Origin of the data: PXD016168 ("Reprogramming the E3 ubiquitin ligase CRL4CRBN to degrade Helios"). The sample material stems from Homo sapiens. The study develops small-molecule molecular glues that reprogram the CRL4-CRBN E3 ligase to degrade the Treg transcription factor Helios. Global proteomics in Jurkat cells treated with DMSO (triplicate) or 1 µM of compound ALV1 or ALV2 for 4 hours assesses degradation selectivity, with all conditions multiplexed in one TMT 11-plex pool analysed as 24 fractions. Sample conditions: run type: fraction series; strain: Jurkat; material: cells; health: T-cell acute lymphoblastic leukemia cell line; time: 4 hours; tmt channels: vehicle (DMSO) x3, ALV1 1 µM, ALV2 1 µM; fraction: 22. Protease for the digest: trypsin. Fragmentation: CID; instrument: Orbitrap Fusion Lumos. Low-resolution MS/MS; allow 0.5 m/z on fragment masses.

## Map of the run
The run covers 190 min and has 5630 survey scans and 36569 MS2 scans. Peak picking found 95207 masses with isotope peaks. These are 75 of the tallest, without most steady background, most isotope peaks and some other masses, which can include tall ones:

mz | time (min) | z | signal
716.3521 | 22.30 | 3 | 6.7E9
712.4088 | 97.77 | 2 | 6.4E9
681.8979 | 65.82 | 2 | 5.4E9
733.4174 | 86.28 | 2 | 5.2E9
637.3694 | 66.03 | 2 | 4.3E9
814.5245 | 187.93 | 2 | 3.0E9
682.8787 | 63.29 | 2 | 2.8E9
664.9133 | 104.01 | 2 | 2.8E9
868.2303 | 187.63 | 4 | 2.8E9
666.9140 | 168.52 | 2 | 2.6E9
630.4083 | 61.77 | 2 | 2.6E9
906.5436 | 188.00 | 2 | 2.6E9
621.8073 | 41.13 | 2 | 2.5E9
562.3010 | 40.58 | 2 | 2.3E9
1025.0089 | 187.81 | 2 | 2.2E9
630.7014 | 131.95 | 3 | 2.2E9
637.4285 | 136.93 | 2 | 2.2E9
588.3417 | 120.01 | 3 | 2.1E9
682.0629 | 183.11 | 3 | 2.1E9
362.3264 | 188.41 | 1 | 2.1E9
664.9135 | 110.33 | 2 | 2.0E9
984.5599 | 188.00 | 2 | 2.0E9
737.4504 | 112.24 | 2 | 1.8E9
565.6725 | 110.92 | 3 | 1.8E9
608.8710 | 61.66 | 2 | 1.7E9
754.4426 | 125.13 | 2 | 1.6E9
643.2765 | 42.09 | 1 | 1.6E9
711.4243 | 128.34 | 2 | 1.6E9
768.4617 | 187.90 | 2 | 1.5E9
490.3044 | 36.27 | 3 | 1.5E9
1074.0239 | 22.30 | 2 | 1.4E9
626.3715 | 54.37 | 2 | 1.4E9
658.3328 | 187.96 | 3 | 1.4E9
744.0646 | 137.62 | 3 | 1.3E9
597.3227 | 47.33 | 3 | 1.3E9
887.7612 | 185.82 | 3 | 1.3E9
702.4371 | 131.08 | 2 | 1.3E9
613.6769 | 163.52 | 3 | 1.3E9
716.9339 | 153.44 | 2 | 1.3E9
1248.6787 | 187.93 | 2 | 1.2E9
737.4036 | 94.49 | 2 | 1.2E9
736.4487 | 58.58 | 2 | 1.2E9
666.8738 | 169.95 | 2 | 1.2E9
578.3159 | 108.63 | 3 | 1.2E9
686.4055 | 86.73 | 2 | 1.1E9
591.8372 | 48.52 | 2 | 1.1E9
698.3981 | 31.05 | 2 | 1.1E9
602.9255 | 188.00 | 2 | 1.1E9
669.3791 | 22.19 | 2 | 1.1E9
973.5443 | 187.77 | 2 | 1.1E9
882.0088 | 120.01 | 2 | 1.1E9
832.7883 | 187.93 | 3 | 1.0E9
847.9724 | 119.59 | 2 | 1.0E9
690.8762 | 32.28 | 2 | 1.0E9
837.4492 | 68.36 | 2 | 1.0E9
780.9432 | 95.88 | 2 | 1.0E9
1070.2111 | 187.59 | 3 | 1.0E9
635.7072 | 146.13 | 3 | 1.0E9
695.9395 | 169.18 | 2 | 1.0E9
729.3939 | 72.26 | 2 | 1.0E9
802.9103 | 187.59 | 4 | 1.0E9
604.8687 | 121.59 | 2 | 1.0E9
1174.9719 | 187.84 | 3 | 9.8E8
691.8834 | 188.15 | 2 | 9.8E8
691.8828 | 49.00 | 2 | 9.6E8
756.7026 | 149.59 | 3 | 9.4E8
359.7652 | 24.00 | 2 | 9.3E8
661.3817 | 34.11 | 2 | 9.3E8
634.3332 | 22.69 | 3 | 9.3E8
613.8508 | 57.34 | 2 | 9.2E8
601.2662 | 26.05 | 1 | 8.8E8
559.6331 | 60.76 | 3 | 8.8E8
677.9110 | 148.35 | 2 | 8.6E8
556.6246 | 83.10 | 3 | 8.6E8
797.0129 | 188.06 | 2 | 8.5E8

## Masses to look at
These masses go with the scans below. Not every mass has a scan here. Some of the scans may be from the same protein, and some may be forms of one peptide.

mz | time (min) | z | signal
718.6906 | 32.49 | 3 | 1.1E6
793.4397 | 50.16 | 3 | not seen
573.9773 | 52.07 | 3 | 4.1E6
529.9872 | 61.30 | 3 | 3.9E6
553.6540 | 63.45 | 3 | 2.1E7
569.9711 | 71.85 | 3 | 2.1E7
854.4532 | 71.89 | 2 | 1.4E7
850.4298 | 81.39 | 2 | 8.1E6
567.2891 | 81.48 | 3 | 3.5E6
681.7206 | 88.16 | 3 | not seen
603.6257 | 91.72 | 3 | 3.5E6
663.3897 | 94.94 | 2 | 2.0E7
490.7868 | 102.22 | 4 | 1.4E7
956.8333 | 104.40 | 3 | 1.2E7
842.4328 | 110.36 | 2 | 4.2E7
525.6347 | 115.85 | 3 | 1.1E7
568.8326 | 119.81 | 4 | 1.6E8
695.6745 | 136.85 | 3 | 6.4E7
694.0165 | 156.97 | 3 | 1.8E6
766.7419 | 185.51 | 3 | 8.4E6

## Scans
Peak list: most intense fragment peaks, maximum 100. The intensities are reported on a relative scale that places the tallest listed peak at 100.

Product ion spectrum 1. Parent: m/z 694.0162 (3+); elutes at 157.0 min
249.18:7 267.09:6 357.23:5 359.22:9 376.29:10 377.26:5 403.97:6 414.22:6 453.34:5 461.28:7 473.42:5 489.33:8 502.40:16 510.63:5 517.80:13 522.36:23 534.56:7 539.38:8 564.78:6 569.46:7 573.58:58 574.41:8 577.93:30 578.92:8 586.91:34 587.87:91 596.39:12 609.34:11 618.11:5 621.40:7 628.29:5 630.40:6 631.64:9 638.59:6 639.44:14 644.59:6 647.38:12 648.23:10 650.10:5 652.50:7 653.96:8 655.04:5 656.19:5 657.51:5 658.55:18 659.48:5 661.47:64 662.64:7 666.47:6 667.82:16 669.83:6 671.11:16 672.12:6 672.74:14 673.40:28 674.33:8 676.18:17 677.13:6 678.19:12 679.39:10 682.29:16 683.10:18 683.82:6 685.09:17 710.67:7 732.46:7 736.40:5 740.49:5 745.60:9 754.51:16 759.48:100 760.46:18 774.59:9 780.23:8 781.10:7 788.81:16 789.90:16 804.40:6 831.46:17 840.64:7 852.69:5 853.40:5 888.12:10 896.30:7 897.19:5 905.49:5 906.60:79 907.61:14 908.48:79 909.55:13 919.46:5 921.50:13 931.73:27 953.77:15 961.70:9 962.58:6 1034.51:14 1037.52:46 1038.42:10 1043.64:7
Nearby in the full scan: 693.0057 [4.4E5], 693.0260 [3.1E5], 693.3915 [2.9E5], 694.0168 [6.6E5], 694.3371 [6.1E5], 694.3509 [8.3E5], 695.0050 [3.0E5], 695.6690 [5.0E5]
Rank 1: (tmt)-DTYSPDEHFWATLIR - high
Labelled peaks: 502.40 is y(4), 522.36 is y(8)^2, 586.91 is y(9)^2, 587.87 is b(8)^2, 609.34 is b(3), 661.47 is b(9)^2, 736.40 is y(12)^2, 745.60 is b(10)-18^2, 754.51 is b(10)^2, 759.48 is y(6), 760.46 is y(6) isotope, 789.90 is b(11)^2, 831.46 is b(12)-18^2, 888.12 is b(13)-18^2, 906.60 is y(7), 907.61 is y(7) isotope, 908.48 is b(6), 909.55 is b(6) isotope, 953.77 is b(14)^2, 1037.52 is b(7), 1038.42 is b(7) isotope, 1043.64 is y(8)

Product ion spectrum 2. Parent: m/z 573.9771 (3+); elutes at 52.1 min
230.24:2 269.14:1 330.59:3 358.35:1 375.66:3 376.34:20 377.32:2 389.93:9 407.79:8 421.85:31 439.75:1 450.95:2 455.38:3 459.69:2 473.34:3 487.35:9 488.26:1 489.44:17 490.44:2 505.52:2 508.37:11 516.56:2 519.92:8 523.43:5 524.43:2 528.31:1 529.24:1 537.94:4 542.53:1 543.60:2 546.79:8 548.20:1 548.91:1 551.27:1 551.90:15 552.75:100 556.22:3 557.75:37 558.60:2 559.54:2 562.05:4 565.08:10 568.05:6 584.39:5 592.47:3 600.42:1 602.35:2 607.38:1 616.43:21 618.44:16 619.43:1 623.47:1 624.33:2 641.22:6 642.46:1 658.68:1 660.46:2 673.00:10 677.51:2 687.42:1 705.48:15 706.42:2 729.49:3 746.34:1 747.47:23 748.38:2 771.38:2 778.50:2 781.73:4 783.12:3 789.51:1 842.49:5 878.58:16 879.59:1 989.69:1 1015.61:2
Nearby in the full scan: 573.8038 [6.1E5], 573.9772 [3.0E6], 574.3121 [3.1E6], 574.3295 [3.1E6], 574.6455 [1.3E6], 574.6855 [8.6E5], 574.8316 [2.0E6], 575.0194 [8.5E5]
Rank 1: (tmt)-QM(ox)SIHMEELK(tmt) - high
Labelled peaks: 376.34 is y(1), 377.32 is y(1) isotope, 421.85 is b(5)^2, 487.35 is b(2)-18 or b(6)^2, 489.44 is y(2), 490.44 is y(2) isotope, 508.37 is y(6)^2, 551.90 is b(7)^2, 565.08 is y(7)^2, 568.05 is prec-18^3, 592.47 is b(3), 616.43 is b(8)^2, 618.44 is y(3), 619.43 is y(3) isotope, 673.00 is b(9)^2, 705.48 is b(4), 706.42 is b(4) isotope, 729.49 is y(4)-18, 747.47 is y(4), 748.38 is y(4) isotope, 842.49 is b(5), 878.58 is y(5), 879.59 is y(5) isotope

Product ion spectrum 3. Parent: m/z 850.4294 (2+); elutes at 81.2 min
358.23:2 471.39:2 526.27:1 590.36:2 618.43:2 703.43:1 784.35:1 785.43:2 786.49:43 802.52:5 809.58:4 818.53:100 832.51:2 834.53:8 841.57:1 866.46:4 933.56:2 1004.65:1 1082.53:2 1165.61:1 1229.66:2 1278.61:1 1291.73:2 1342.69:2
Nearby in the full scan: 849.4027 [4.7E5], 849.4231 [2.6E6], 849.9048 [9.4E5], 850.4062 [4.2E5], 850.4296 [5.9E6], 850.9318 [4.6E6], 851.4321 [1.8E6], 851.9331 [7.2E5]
Rank 1: (tmt)-QLFTDVATGEM(ox)SR - fairly high
Labelled peaks: 358.23 is b(1), 471.39 is b(2), 618.43 is b(3), 834.53 is b(5), 866.46 is y(8), 933.56 is b(6), 1004.65 is b(7), 1229.66 is y(11), 1291.73 is b(10)

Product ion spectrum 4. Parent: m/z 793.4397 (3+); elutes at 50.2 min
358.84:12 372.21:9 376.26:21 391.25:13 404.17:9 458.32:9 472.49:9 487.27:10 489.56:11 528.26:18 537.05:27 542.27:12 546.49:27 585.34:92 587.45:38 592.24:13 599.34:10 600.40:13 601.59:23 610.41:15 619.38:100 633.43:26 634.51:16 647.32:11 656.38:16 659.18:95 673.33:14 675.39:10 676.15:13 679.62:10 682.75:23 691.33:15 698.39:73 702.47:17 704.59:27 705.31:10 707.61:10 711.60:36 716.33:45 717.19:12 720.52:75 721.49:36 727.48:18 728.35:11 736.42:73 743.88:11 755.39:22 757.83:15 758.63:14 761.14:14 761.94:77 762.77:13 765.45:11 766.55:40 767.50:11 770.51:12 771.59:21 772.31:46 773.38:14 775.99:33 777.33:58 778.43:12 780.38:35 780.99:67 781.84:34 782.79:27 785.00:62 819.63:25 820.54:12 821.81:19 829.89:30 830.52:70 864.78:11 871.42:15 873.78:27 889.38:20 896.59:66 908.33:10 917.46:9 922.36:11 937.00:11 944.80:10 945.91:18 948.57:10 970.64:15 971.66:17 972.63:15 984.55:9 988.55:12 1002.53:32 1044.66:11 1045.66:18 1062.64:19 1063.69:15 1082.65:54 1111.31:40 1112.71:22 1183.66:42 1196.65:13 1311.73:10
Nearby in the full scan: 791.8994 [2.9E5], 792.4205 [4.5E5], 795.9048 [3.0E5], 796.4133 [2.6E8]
Rank 1: (tmt)-K(tmt)EQVEEDNEVSSGLK(tmt) - high
Labelled peaks: 358.84 is b(2)^2, 376.26 is y(1), 472.49 is b(4)^2 or y(2)-17, 489.56 is y(2), 537.05 is b(5)^2, 546.49 is y(3), 587.45 is b(1), 601.59 is b(6)^2, 633.43 is y(4), 659.18 is b(7)^2, 702.47 is y(5)-18, 716.33 is b(8)^2 or b(2), 720.52 is y(5), 721.49 is y(5) isotope, 780.38 is b(9)^2, 819.63 is y(6), 820.54 is y(6) isotope, 829.89 is b(10)^2, 873.78 is b(11)^2, 896.59 is y(14)^2, 948.57 is y(7), 1062.64 is y(8), 1063.69 is y(8) isotope, 1183.66 is b(6)-18

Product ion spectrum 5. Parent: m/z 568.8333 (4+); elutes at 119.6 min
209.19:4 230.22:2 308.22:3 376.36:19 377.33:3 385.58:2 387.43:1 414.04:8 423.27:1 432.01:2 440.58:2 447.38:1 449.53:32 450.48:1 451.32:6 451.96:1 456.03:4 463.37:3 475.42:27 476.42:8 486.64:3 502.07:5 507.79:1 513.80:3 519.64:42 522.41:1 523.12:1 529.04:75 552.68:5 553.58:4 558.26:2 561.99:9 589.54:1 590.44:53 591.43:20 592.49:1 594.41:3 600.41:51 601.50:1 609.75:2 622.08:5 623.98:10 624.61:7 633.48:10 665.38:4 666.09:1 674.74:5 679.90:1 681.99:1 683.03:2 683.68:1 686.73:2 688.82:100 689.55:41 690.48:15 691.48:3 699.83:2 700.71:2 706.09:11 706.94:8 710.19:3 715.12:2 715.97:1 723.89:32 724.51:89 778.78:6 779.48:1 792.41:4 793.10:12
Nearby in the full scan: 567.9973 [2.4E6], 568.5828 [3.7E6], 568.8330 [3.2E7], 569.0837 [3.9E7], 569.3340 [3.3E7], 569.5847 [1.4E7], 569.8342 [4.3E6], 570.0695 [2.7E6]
Rank 1: (tmt)-K(tmt)WQTMIEAHVDVK(tmt) - high
Labelled peaks: 376.36 is y(1), 377.33 is y(1) isotope, 449.53 is y(6)^2, 475.42 is y(2), 476.42 is y(2) isotope, 502.07 is b(4)^2, 513.80 is y(7)^2, 529.04 is b(9)^3, 590.44 is y(3), 591.43 is y(3) isotope, 600.41 is b(11)^3, 623.98 is b(6)^2, 633.48 is b(12)^3, 686.73 is y(10)^2, 688.82 is b(7)^2, 689.55 is y(4), 690.48 is y(4) isotope, 723.89 is b(8)^2

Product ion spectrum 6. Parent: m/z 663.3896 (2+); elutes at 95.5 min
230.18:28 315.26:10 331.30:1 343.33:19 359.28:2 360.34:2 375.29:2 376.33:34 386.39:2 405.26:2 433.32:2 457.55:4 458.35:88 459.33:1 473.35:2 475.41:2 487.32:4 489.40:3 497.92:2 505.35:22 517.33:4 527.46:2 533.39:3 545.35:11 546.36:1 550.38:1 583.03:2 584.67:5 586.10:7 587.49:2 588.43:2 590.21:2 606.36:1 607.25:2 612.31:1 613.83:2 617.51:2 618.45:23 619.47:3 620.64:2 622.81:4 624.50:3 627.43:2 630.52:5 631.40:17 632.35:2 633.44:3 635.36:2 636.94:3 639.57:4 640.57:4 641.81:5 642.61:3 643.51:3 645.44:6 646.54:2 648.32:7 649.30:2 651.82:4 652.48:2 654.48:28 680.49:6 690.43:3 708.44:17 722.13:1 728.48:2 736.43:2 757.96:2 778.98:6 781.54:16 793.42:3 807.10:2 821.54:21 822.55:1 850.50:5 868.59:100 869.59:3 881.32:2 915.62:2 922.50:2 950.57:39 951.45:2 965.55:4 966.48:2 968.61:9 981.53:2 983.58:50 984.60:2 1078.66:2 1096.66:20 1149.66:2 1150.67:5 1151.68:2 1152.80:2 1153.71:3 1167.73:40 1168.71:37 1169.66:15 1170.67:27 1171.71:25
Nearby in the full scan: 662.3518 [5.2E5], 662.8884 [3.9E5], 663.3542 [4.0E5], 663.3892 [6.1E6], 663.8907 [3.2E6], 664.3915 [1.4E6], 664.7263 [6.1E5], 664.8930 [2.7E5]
Rank 1: (tmt)-IDSYLEK(tmt) - high
Labelled peaks: 315.26 is a(1), 343.33 is b(1), 376.33 is y(1), 458.35 is b(2), 459.33 is b(2) isotope, 487.32 is y(2)-18, 505.35 is y(2), 517.33 is a(3), 545.35 is b(3), 546.36 is b(3) isotope, 618.45 is y(3), 619.47 is y(3) isotope, 654.48 is prec-18^2, 680.49 is a(4), 690.43 is b(4)-18, 708.44 is b(4), 781.54 is y(4), 821.54 is b(5), 822.55 is b(5) isotope, 850.50 is y(5)-18, 868.59 is y(5), 869.59 is y(5) isotope, 950.57 is b(6), 951.45 is b(6) isotope, 965.55 is y(6)-18, 983.58 is y(6), 984.60 is y(6) isotope

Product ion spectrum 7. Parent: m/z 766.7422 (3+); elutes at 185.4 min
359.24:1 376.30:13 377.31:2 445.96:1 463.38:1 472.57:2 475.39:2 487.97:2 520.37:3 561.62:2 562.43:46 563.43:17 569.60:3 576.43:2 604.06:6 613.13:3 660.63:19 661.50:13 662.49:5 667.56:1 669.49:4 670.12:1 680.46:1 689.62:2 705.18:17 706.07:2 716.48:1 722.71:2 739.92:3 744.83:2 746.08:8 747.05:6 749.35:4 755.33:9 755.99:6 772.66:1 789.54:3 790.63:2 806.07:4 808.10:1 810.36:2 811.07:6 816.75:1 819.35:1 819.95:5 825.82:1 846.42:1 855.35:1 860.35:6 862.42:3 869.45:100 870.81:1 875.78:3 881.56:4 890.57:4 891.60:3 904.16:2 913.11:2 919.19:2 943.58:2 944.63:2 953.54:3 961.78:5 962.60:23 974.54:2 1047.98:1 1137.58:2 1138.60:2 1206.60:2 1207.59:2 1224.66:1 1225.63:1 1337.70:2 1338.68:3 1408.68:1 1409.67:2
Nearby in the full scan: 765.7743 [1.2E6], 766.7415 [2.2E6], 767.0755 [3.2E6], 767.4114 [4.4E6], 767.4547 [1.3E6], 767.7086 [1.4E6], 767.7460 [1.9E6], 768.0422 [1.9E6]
Rank 1: (tmt)-EPLM(ox)EEYSIATQVWK(tmt) - high
Labelled peaks: 376.30 is y(1), 377.31 is y(1) isotope, 562.43 is y(2), 563.43 is y(2) isotope, 660.63 is b(9)-18^2, 661.50 is y(3), 662.49 is y(3) isotope, 669.49 is b(9)^2, 705.18 is b(10)^2, 755.33 is b(11)^2, 789.54 is y(4), 890.57 is y(5), 1137.58 is b(7), 1224.66 is b(8), 1337.70 is b(9)

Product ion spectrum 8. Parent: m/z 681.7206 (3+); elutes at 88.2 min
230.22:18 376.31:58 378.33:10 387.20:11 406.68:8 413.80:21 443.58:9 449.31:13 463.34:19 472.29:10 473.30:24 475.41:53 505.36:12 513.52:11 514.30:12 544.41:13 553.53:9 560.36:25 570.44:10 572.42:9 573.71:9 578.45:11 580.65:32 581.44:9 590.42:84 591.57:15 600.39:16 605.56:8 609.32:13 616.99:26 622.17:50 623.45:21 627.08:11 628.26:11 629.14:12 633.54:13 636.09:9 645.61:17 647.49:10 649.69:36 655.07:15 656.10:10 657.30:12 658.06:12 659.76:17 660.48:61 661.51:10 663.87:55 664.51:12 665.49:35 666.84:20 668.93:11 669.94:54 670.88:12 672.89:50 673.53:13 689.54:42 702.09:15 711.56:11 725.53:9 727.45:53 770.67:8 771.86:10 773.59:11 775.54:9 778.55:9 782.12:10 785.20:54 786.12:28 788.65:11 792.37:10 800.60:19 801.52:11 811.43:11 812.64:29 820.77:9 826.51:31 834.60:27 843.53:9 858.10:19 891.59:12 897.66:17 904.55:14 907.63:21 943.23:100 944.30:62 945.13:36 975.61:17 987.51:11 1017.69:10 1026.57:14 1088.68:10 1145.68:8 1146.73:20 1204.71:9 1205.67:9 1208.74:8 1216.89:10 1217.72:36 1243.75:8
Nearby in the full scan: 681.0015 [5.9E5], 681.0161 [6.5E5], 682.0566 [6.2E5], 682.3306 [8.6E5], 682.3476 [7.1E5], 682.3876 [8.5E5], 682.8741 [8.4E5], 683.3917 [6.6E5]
Compared with scan 5, the neutral mass is about 229.16 Da lighter. The peaks in common include that scan's y(1), y(2), y(3), y(4) and y(6)^2. Shifted by that mass, divided by the ion's charge: scan 5's b(8)^2 to 609.32.
Rank 1: K(tmt)WQTMIEAHVDVK(tmt) - fairly high; alternatively (tmt)-KWQTMIEAHVDVK(tmt) - very low
Labelled peaks (best match): 376.31 is y(1), 449.31 is y(6)^2, 475.41 is y(2), 544.41 is b(2), 570.44 is y(8)^2, 572.42 is y(3)-18, 590.42 is y(3), 591.57 is y(3) isotope, 609.32 is b(8)^2, 636.09 is y(9)^2, 689.54 is y(4), 727.45 is b(10)^2, 773.59 is b(4), 785.20 is b(11)^2, 826.51 is y(5), 834.60 is b(12)^2 or y(12)-18^2, 843.53 is y(12)^2, 897.66 is y(6), 904.55 is b(5), 1017.69 is b(6), 1026.57 is y(7), 1146.73 is b(7), 1217.72 is b(8)

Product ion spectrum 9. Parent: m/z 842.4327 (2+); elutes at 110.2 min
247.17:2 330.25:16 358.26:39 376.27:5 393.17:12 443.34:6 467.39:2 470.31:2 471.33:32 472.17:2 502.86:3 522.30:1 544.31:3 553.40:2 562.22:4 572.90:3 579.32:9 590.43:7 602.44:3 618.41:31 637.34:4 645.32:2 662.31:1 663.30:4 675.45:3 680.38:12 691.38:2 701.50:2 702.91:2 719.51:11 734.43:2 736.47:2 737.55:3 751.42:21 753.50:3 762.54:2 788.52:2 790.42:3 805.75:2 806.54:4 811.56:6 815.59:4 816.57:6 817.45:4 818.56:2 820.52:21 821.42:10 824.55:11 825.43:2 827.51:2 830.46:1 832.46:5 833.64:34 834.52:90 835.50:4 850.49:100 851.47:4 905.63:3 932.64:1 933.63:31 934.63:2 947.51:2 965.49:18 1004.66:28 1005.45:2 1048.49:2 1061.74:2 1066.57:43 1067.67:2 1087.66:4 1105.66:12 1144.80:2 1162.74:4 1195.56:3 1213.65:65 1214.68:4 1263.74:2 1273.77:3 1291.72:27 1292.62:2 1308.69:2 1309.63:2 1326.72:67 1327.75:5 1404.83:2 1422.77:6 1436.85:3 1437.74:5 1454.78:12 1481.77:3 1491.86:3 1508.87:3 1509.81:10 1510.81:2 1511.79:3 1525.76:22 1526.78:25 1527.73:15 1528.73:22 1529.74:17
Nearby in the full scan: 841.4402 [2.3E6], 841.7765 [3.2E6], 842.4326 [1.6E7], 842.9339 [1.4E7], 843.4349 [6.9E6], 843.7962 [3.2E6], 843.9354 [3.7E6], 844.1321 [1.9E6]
Compared with scan 3, the neutral mass is about 15.99 Da lighter. Recurring here: that scan's b(1), b(2), b(3), b(5), b(6), b(7) and b(10). Moved by the same mass: scan 3's y(8) to 850.49, y(11) to 1213.65.
Rank 1: (tmt)-QLFTDVATGEMSR - high
Labelled peaks: 330.25 is a(1), 358.26 is b(1), 393.17 is y(3), 443.34 is a(2), 471.33 is b(2), 472.17 is b(2) isotope, 522.30 is y(4), 562.22 is y(5)-17, 579.32 is y(5), 590.43 is a(3), 618.41 is b(3), 662.31 is y(6)-18, 663.30 is y(6)-17, 680.38 is y(6), 701.50 is b(4)-18, 719.51 is b(4), 751.42 is y(7), 806.54 is a(5), 816.57 is b(5)-18, 832.46 is y(8)-18, 833.64 is prec-18^2, 834.52 is b(5), 835.50 is b(5) isotope, 850.49 is y(8), 851.47 is y(8) isotope, 905.63 is a(6), 933.63 is b(6), 934.63 is b(6) isotope, 947.51 is y(9)-18, 965.49 is y(9), 1004.66 is b(7), 1048.49 is y(10)-18, 1066.57 is y(10), 1067.67 is y(10) isotope, 1087.66 is b(8)-18, 1105.66 is b(8), 1162.74 is b(9), 1195.56 is y(11)-18, 1213.65 is y(11), 1214.68 is y(11) isotope, 1263.74 is a(10), 1273.77 is b(10)-18, 1291.72 is b(10), 1292.62 is b(10) isotope, 1308.69 is y(12)-18, 1326.72 is y(12), 1327.75 is y(12) isotope, 1404.83 is b(11)-18, 1422.77 is b(11), 1481.77 is a(12), 1491.86 is b(12)-18, 1509.81 is b(12), 1510.81 is b(12) isotope

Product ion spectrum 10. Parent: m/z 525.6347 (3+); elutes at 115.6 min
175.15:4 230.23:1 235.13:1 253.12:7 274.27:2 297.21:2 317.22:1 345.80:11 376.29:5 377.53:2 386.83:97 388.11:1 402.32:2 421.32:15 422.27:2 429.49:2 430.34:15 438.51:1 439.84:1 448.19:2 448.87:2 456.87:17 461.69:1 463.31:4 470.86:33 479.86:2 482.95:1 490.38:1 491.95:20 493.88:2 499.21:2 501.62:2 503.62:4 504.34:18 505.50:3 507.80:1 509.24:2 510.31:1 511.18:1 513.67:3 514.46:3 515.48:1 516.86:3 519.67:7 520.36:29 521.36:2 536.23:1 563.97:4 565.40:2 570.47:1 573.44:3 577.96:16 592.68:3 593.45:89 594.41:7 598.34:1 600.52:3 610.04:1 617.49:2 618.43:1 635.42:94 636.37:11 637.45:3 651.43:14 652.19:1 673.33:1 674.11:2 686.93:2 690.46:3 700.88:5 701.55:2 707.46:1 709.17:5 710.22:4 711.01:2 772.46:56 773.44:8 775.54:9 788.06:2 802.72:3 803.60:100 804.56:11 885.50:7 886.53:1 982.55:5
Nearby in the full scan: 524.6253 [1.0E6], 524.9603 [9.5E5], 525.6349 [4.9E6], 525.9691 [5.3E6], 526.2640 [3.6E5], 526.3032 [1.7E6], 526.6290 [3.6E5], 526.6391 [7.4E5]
Rank 1: (tmt)-SIYPLHDVFVR - high
Labelled peaks: 175.15 is y(1), 345.80 is b(4)^2, 386.83 is y(6)^2, 421.32 is y(3), 422.27 is y(3) isotope, 430.34 is b(2), 470.86 is b(6)^2, 491.95 is y(8)^2, 520.36 is y(4), 521.36 is y(4) isotope, 573.44 is y(9)^2, 577.96 is b(8)^2, 593.45 is b(3), 594.41 is b(3) isotope, 635.42 is y(5), 636.37 is y(5) isotope, 651.43 is b(9)^2, 690.46 is b(4), 700.88 is b(10)^2, 772.46 is y(6), 773.44 is y(6) isotope, 775.54 is a(5), 803.60 is b(5), 804.56 is b(5) isotope, 885.50 is y(7), 886.53 is y(7) isotope, 982.55 is y(8)

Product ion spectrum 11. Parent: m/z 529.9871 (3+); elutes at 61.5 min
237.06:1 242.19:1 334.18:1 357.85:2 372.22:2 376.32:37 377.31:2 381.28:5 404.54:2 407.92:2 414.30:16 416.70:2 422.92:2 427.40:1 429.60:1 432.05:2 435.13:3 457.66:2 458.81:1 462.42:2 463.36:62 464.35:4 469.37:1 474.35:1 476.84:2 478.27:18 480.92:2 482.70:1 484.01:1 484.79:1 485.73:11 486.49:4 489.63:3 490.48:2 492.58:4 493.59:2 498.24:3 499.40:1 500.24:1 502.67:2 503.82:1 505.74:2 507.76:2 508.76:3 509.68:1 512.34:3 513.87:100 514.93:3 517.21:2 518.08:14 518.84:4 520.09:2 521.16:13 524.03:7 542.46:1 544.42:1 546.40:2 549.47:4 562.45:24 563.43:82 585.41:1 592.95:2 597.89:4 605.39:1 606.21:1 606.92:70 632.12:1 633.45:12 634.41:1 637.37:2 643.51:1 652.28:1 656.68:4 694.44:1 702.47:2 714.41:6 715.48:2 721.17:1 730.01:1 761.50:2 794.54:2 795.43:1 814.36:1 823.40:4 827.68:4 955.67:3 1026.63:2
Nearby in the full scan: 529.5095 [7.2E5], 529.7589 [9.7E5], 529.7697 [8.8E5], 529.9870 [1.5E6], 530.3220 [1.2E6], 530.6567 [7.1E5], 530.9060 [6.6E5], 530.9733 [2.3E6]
Rank 1: (tmt)-QVQELQAVSK(tmt) - high
Labelled peaks: 376.32 is y(1), 377.31 is y(1) isotope, 381.28 is y(5)^2, 414.30 is b(5)^2, 463.36 is y(2), 464.35 is y(2) isotope, 478.27 is b(6)^2, 513.87 is b(7)^2, 562.45 is y(3), 563.43 is b(8)^2, 597.89 is b(9)-18^2, 606.92 is b(9)^2, 633.45 is y(4), 634.41 is y(4) isotope, 714.41 is b(4), 715.48 is b(4) isotope, 761.50 is y(5), 955.67 is b(6)

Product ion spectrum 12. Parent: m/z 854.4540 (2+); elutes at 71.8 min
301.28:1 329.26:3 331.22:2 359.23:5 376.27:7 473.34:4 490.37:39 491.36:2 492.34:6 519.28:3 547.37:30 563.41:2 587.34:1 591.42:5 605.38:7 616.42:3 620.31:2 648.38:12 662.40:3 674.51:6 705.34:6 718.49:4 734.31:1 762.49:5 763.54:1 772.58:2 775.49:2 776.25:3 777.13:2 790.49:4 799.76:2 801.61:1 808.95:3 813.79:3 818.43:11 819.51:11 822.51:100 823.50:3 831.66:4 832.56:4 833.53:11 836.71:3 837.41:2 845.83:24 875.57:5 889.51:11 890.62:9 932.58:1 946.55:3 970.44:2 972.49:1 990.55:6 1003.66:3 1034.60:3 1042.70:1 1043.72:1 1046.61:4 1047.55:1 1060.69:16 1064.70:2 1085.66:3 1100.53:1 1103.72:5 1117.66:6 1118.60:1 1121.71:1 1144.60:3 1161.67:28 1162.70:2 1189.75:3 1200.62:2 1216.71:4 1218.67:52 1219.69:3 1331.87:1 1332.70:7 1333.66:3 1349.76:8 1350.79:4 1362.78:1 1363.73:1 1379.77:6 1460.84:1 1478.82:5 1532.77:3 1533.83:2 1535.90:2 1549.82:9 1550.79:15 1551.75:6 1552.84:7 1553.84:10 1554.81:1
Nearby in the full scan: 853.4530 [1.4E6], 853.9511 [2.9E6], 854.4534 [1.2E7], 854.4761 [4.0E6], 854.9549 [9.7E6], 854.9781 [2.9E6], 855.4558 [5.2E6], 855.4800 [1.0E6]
Rank 1: (tmt)-EC(cam)EGLATLDNK(tmt) - high
Labelled peaks: 359.23 is b(1), 376.27 is y(1), 473.34 is y(2)-17, 490.37 is y(2), 519.28 is b(2), 605.38 is y(3), 620.31 is a(3), 648.38 is b(3), 705.34 is b(4), 718.49 is y(4), 790.49 is a(5), 818.43 is b(5), 819.51 is y(5), 845.83 is prec-18^2, 889.51 is b(6), 890.62 is y(6), 990.55 is b(7), 1003.66 is y(7), 1060.69 is y(8), 1085.66 is b(8)-18, 1103.72 is b(8), 1189.75 is y(9), 1218.67 is b(9), 1219.69 is b(9) isotope, 1349.76 is y(10), 1350.79 is y(10) isotope

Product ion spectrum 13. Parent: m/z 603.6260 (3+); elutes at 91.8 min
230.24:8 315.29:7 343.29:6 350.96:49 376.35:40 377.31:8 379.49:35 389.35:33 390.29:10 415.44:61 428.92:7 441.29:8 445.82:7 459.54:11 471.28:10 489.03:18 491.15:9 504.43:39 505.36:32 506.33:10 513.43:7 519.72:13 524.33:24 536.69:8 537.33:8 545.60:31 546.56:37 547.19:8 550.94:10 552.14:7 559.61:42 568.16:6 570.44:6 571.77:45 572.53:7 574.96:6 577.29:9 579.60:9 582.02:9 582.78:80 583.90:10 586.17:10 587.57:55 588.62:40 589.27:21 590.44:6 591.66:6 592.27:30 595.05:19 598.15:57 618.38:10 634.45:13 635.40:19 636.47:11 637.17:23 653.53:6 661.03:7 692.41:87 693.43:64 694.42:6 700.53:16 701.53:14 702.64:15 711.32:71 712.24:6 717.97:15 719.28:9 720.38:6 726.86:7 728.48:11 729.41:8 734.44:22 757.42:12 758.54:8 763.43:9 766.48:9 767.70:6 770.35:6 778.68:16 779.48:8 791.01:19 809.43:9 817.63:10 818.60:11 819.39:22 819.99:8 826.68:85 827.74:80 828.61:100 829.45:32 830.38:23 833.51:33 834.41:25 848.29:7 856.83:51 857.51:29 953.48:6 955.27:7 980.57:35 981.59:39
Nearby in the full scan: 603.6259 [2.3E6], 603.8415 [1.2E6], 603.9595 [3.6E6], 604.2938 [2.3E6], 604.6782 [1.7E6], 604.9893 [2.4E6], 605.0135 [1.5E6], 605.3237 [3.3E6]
Rank 1: (tmt)-N(deam)C(cam)LTNFHGMDLTR - fairly high
Labelled peaks: 389.35 is y(3), 390.29 is y(3) isotope, 415.44 is y(7)^2, 489.03 is y(8)^2 or y(12)^3, 504.43 is y(4), 559.61 is b(7)^2, 618.38 is b(3), 635.40 is y(5), 692.41 is y(6), 833.51 is b(5), 980.57 is b(6)

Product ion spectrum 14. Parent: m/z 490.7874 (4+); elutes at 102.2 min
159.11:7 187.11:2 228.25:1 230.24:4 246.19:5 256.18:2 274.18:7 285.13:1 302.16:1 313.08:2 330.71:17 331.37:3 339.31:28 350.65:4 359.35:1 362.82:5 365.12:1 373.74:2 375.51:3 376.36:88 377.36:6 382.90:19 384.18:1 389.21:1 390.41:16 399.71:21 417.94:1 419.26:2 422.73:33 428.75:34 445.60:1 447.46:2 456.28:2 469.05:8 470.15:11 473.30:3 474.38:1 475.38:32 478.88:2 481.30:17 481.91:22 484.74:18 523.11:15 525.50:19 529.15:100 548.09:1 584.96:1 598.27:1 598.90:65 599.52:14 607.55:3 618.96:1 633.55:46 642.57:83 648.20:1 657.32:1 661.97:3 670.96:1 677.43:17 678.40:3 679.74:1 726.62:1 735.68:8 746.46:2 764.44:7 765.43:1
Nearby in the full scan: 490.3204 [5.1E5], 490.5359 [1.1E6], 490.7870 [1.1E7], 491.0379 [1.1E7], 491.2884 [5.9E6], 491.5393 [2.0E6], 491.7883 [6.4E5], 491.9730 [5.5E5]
Rank 1: (tmt)-HK(tmt)PDLFSWDK(tmt) - high
Labelled peaks: 159.11 is imm(W), 246.19 is y(2)^2, 339.31 is a(1) or y(3)^2, 362.82 is b(2)^2, 376.36 is y(1), 377.36 is y(1) isotope, 382.90 is y(4)^2, 399.71 is b(6)^3, 428.75 is b(7)^3, 456.28 is y(5)^2, 469.05 is b(4)^2, 473.30 is y(2)-18, 474.38 is y(2)-18 isotope, 525.50 is b(5)^2, 529.15 is b(9)^3, 598.90 is b(6)^2, 633.55 is b(7)-18^2, 642.57 is b(7)^2, 677.43 is y(3), 678.40 is y(3) isotope, 735.68 is b(8)^2, 746.46 is y(4)-18, 764.44 is y(4), 765.43 is y(4) isotope

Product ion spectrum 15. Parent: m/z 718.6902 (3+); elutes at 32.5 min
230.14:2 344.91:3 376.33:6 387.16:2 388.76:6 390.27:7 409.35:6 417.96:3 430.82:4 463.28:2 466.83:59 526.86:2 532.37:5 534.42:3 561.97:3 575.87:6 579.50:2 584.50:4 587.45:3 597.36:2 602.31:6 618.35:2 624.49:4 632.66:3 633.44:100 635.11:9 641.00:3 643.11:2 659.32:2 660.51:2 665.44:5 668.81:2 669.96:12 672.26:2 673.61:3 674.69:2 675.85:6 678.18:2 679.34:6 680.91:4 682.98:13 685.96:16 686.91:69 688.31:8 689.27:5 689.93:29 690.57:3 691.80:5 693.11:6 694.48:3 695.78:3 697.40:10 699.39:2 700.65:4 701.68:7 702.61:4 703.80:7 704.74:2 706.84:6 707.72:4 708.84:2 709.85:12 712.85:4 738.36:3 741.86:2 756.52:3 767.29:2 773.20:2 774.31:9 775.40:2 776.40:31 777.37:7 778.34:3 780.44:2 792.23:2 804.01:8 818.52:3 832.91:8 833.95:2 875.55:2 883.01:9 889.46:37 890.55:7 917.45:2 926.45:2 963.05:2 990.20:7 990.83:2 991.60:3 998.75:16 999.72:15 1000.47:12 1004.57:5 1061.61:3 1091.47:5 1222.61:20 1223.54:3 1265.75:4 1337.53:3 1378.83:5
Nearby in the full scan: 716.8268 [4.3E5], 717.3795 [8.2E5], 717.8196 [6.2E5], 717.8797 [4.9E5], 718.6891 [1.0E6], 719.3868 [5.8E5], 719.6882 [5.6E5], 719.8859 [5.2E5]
Rank 1: (tmt)-K(tmt)TEDMSDLPC(cam)ESQR - high
Labelled peaks: 390.27 is y(3), 466.83 is b(4)^2, 587.45 is b(1), 633.44 is b(7)^2, 679.34 is y(5), 688.31 is b(2), 689.27 is b(2) isotope, 689.93 is b(8)^2, 776.40 is y(6), 777.37 is y(6) isotope, 818.52 is b(10)^2, 883.01 is b(11)^2, 889.46 is y(7), 890.55 is y(7) isotope, 926.45 is b(12)^2, 1004.57 is y(8), 1091.47 is y(9), 1222.61 is y(10), 1223.54 is y(10) isotope, 1265.75 is b(7), 1337.53 is y(11), 1378.83 is b(8)

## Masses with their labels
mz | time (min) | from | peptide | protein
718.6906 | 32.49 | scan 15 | (tmt)-K(tmt)TEDMSDLPC(cam)ESQR | POC1B
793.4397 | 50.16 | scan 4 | (tmt)-K(tmt)EQVEEDNEVSSGLK(tmt) | GOLGB1
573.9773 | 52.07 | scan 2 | (tmt)-QM(ox)SIHMEELK(tmt) | GOLGB1
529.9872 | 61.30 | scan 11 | (tmt)-QVQELQAVSK(tmt) | a variant or close relative of GOLGB1
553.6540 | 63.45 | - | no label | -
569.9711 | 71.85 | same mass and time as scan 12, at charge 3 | (tmt)-EC(cam)EGLATLDNK(tmt) | TUT7
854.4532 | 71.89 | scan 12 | (tmt)-EC(cam)EGLATLDNK(tmt) | TUT7
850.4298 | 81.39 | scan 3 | (tmt)-QLFTDVATGEM(ox)SR | TTC27
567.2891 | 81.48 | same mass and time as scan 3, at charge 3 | (tmt)-QLFTDVATGEM(ox)SR | TTC27
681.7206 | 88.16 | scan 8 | K(tmt)WQTMIEAHVDVK(tmt) (site uncertain) | RPS3A
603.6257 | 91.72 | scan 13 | (tmt)-N(deam)C(cam)LTNFHGMDLTR | RPS3A
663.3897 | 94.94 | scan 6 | (tmt)-IDSYLEK(tmt) | TTC27
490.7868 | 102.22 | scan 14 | (tmt)-HK(tmt)PDLFSWDK(tmt) | UTRN
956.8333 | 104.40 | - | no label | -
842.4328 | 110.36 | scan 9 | (tmt)-QLFTDVATGEMSR | TTC27
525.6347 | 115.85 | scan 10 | (tmt)-SIYPLHDVFVR | RPS3A
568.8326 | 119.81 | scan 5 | (tmt)-K(tmt)WQTMIEAHVDVK(tmt) | RPS3A
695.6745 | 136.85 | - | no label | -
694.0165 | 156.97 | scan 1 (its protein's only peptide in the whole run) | (tmt)-DTYSPDEHFWATLIR | GCNT4 (rests on one peptide)
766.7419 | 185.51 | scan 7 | (tmt)-EPLM(ox)EEYSIATQVWK(tmt) | AMPD2

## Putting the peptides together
- Scans 2, 4 and 11: 3 peptides of Golgin subfamily B member 1 (GOLGB1, Q14789) or of its close relatives.
- Scans 3, 6 and 9: 2 peptides of Tetratricopeptide repeat protein 27 (TTC27, Q6P3X3). These scans cover residues 66-72 and 804-816 of its 843 residues.
- Scans 5, 8, 10 and 13: 3 peptides of Small ribosomal subunit protein eS1 (RPS3A, P61247). These scans cover residues 95-107, 116-128 and 203-213 of its 264 residues.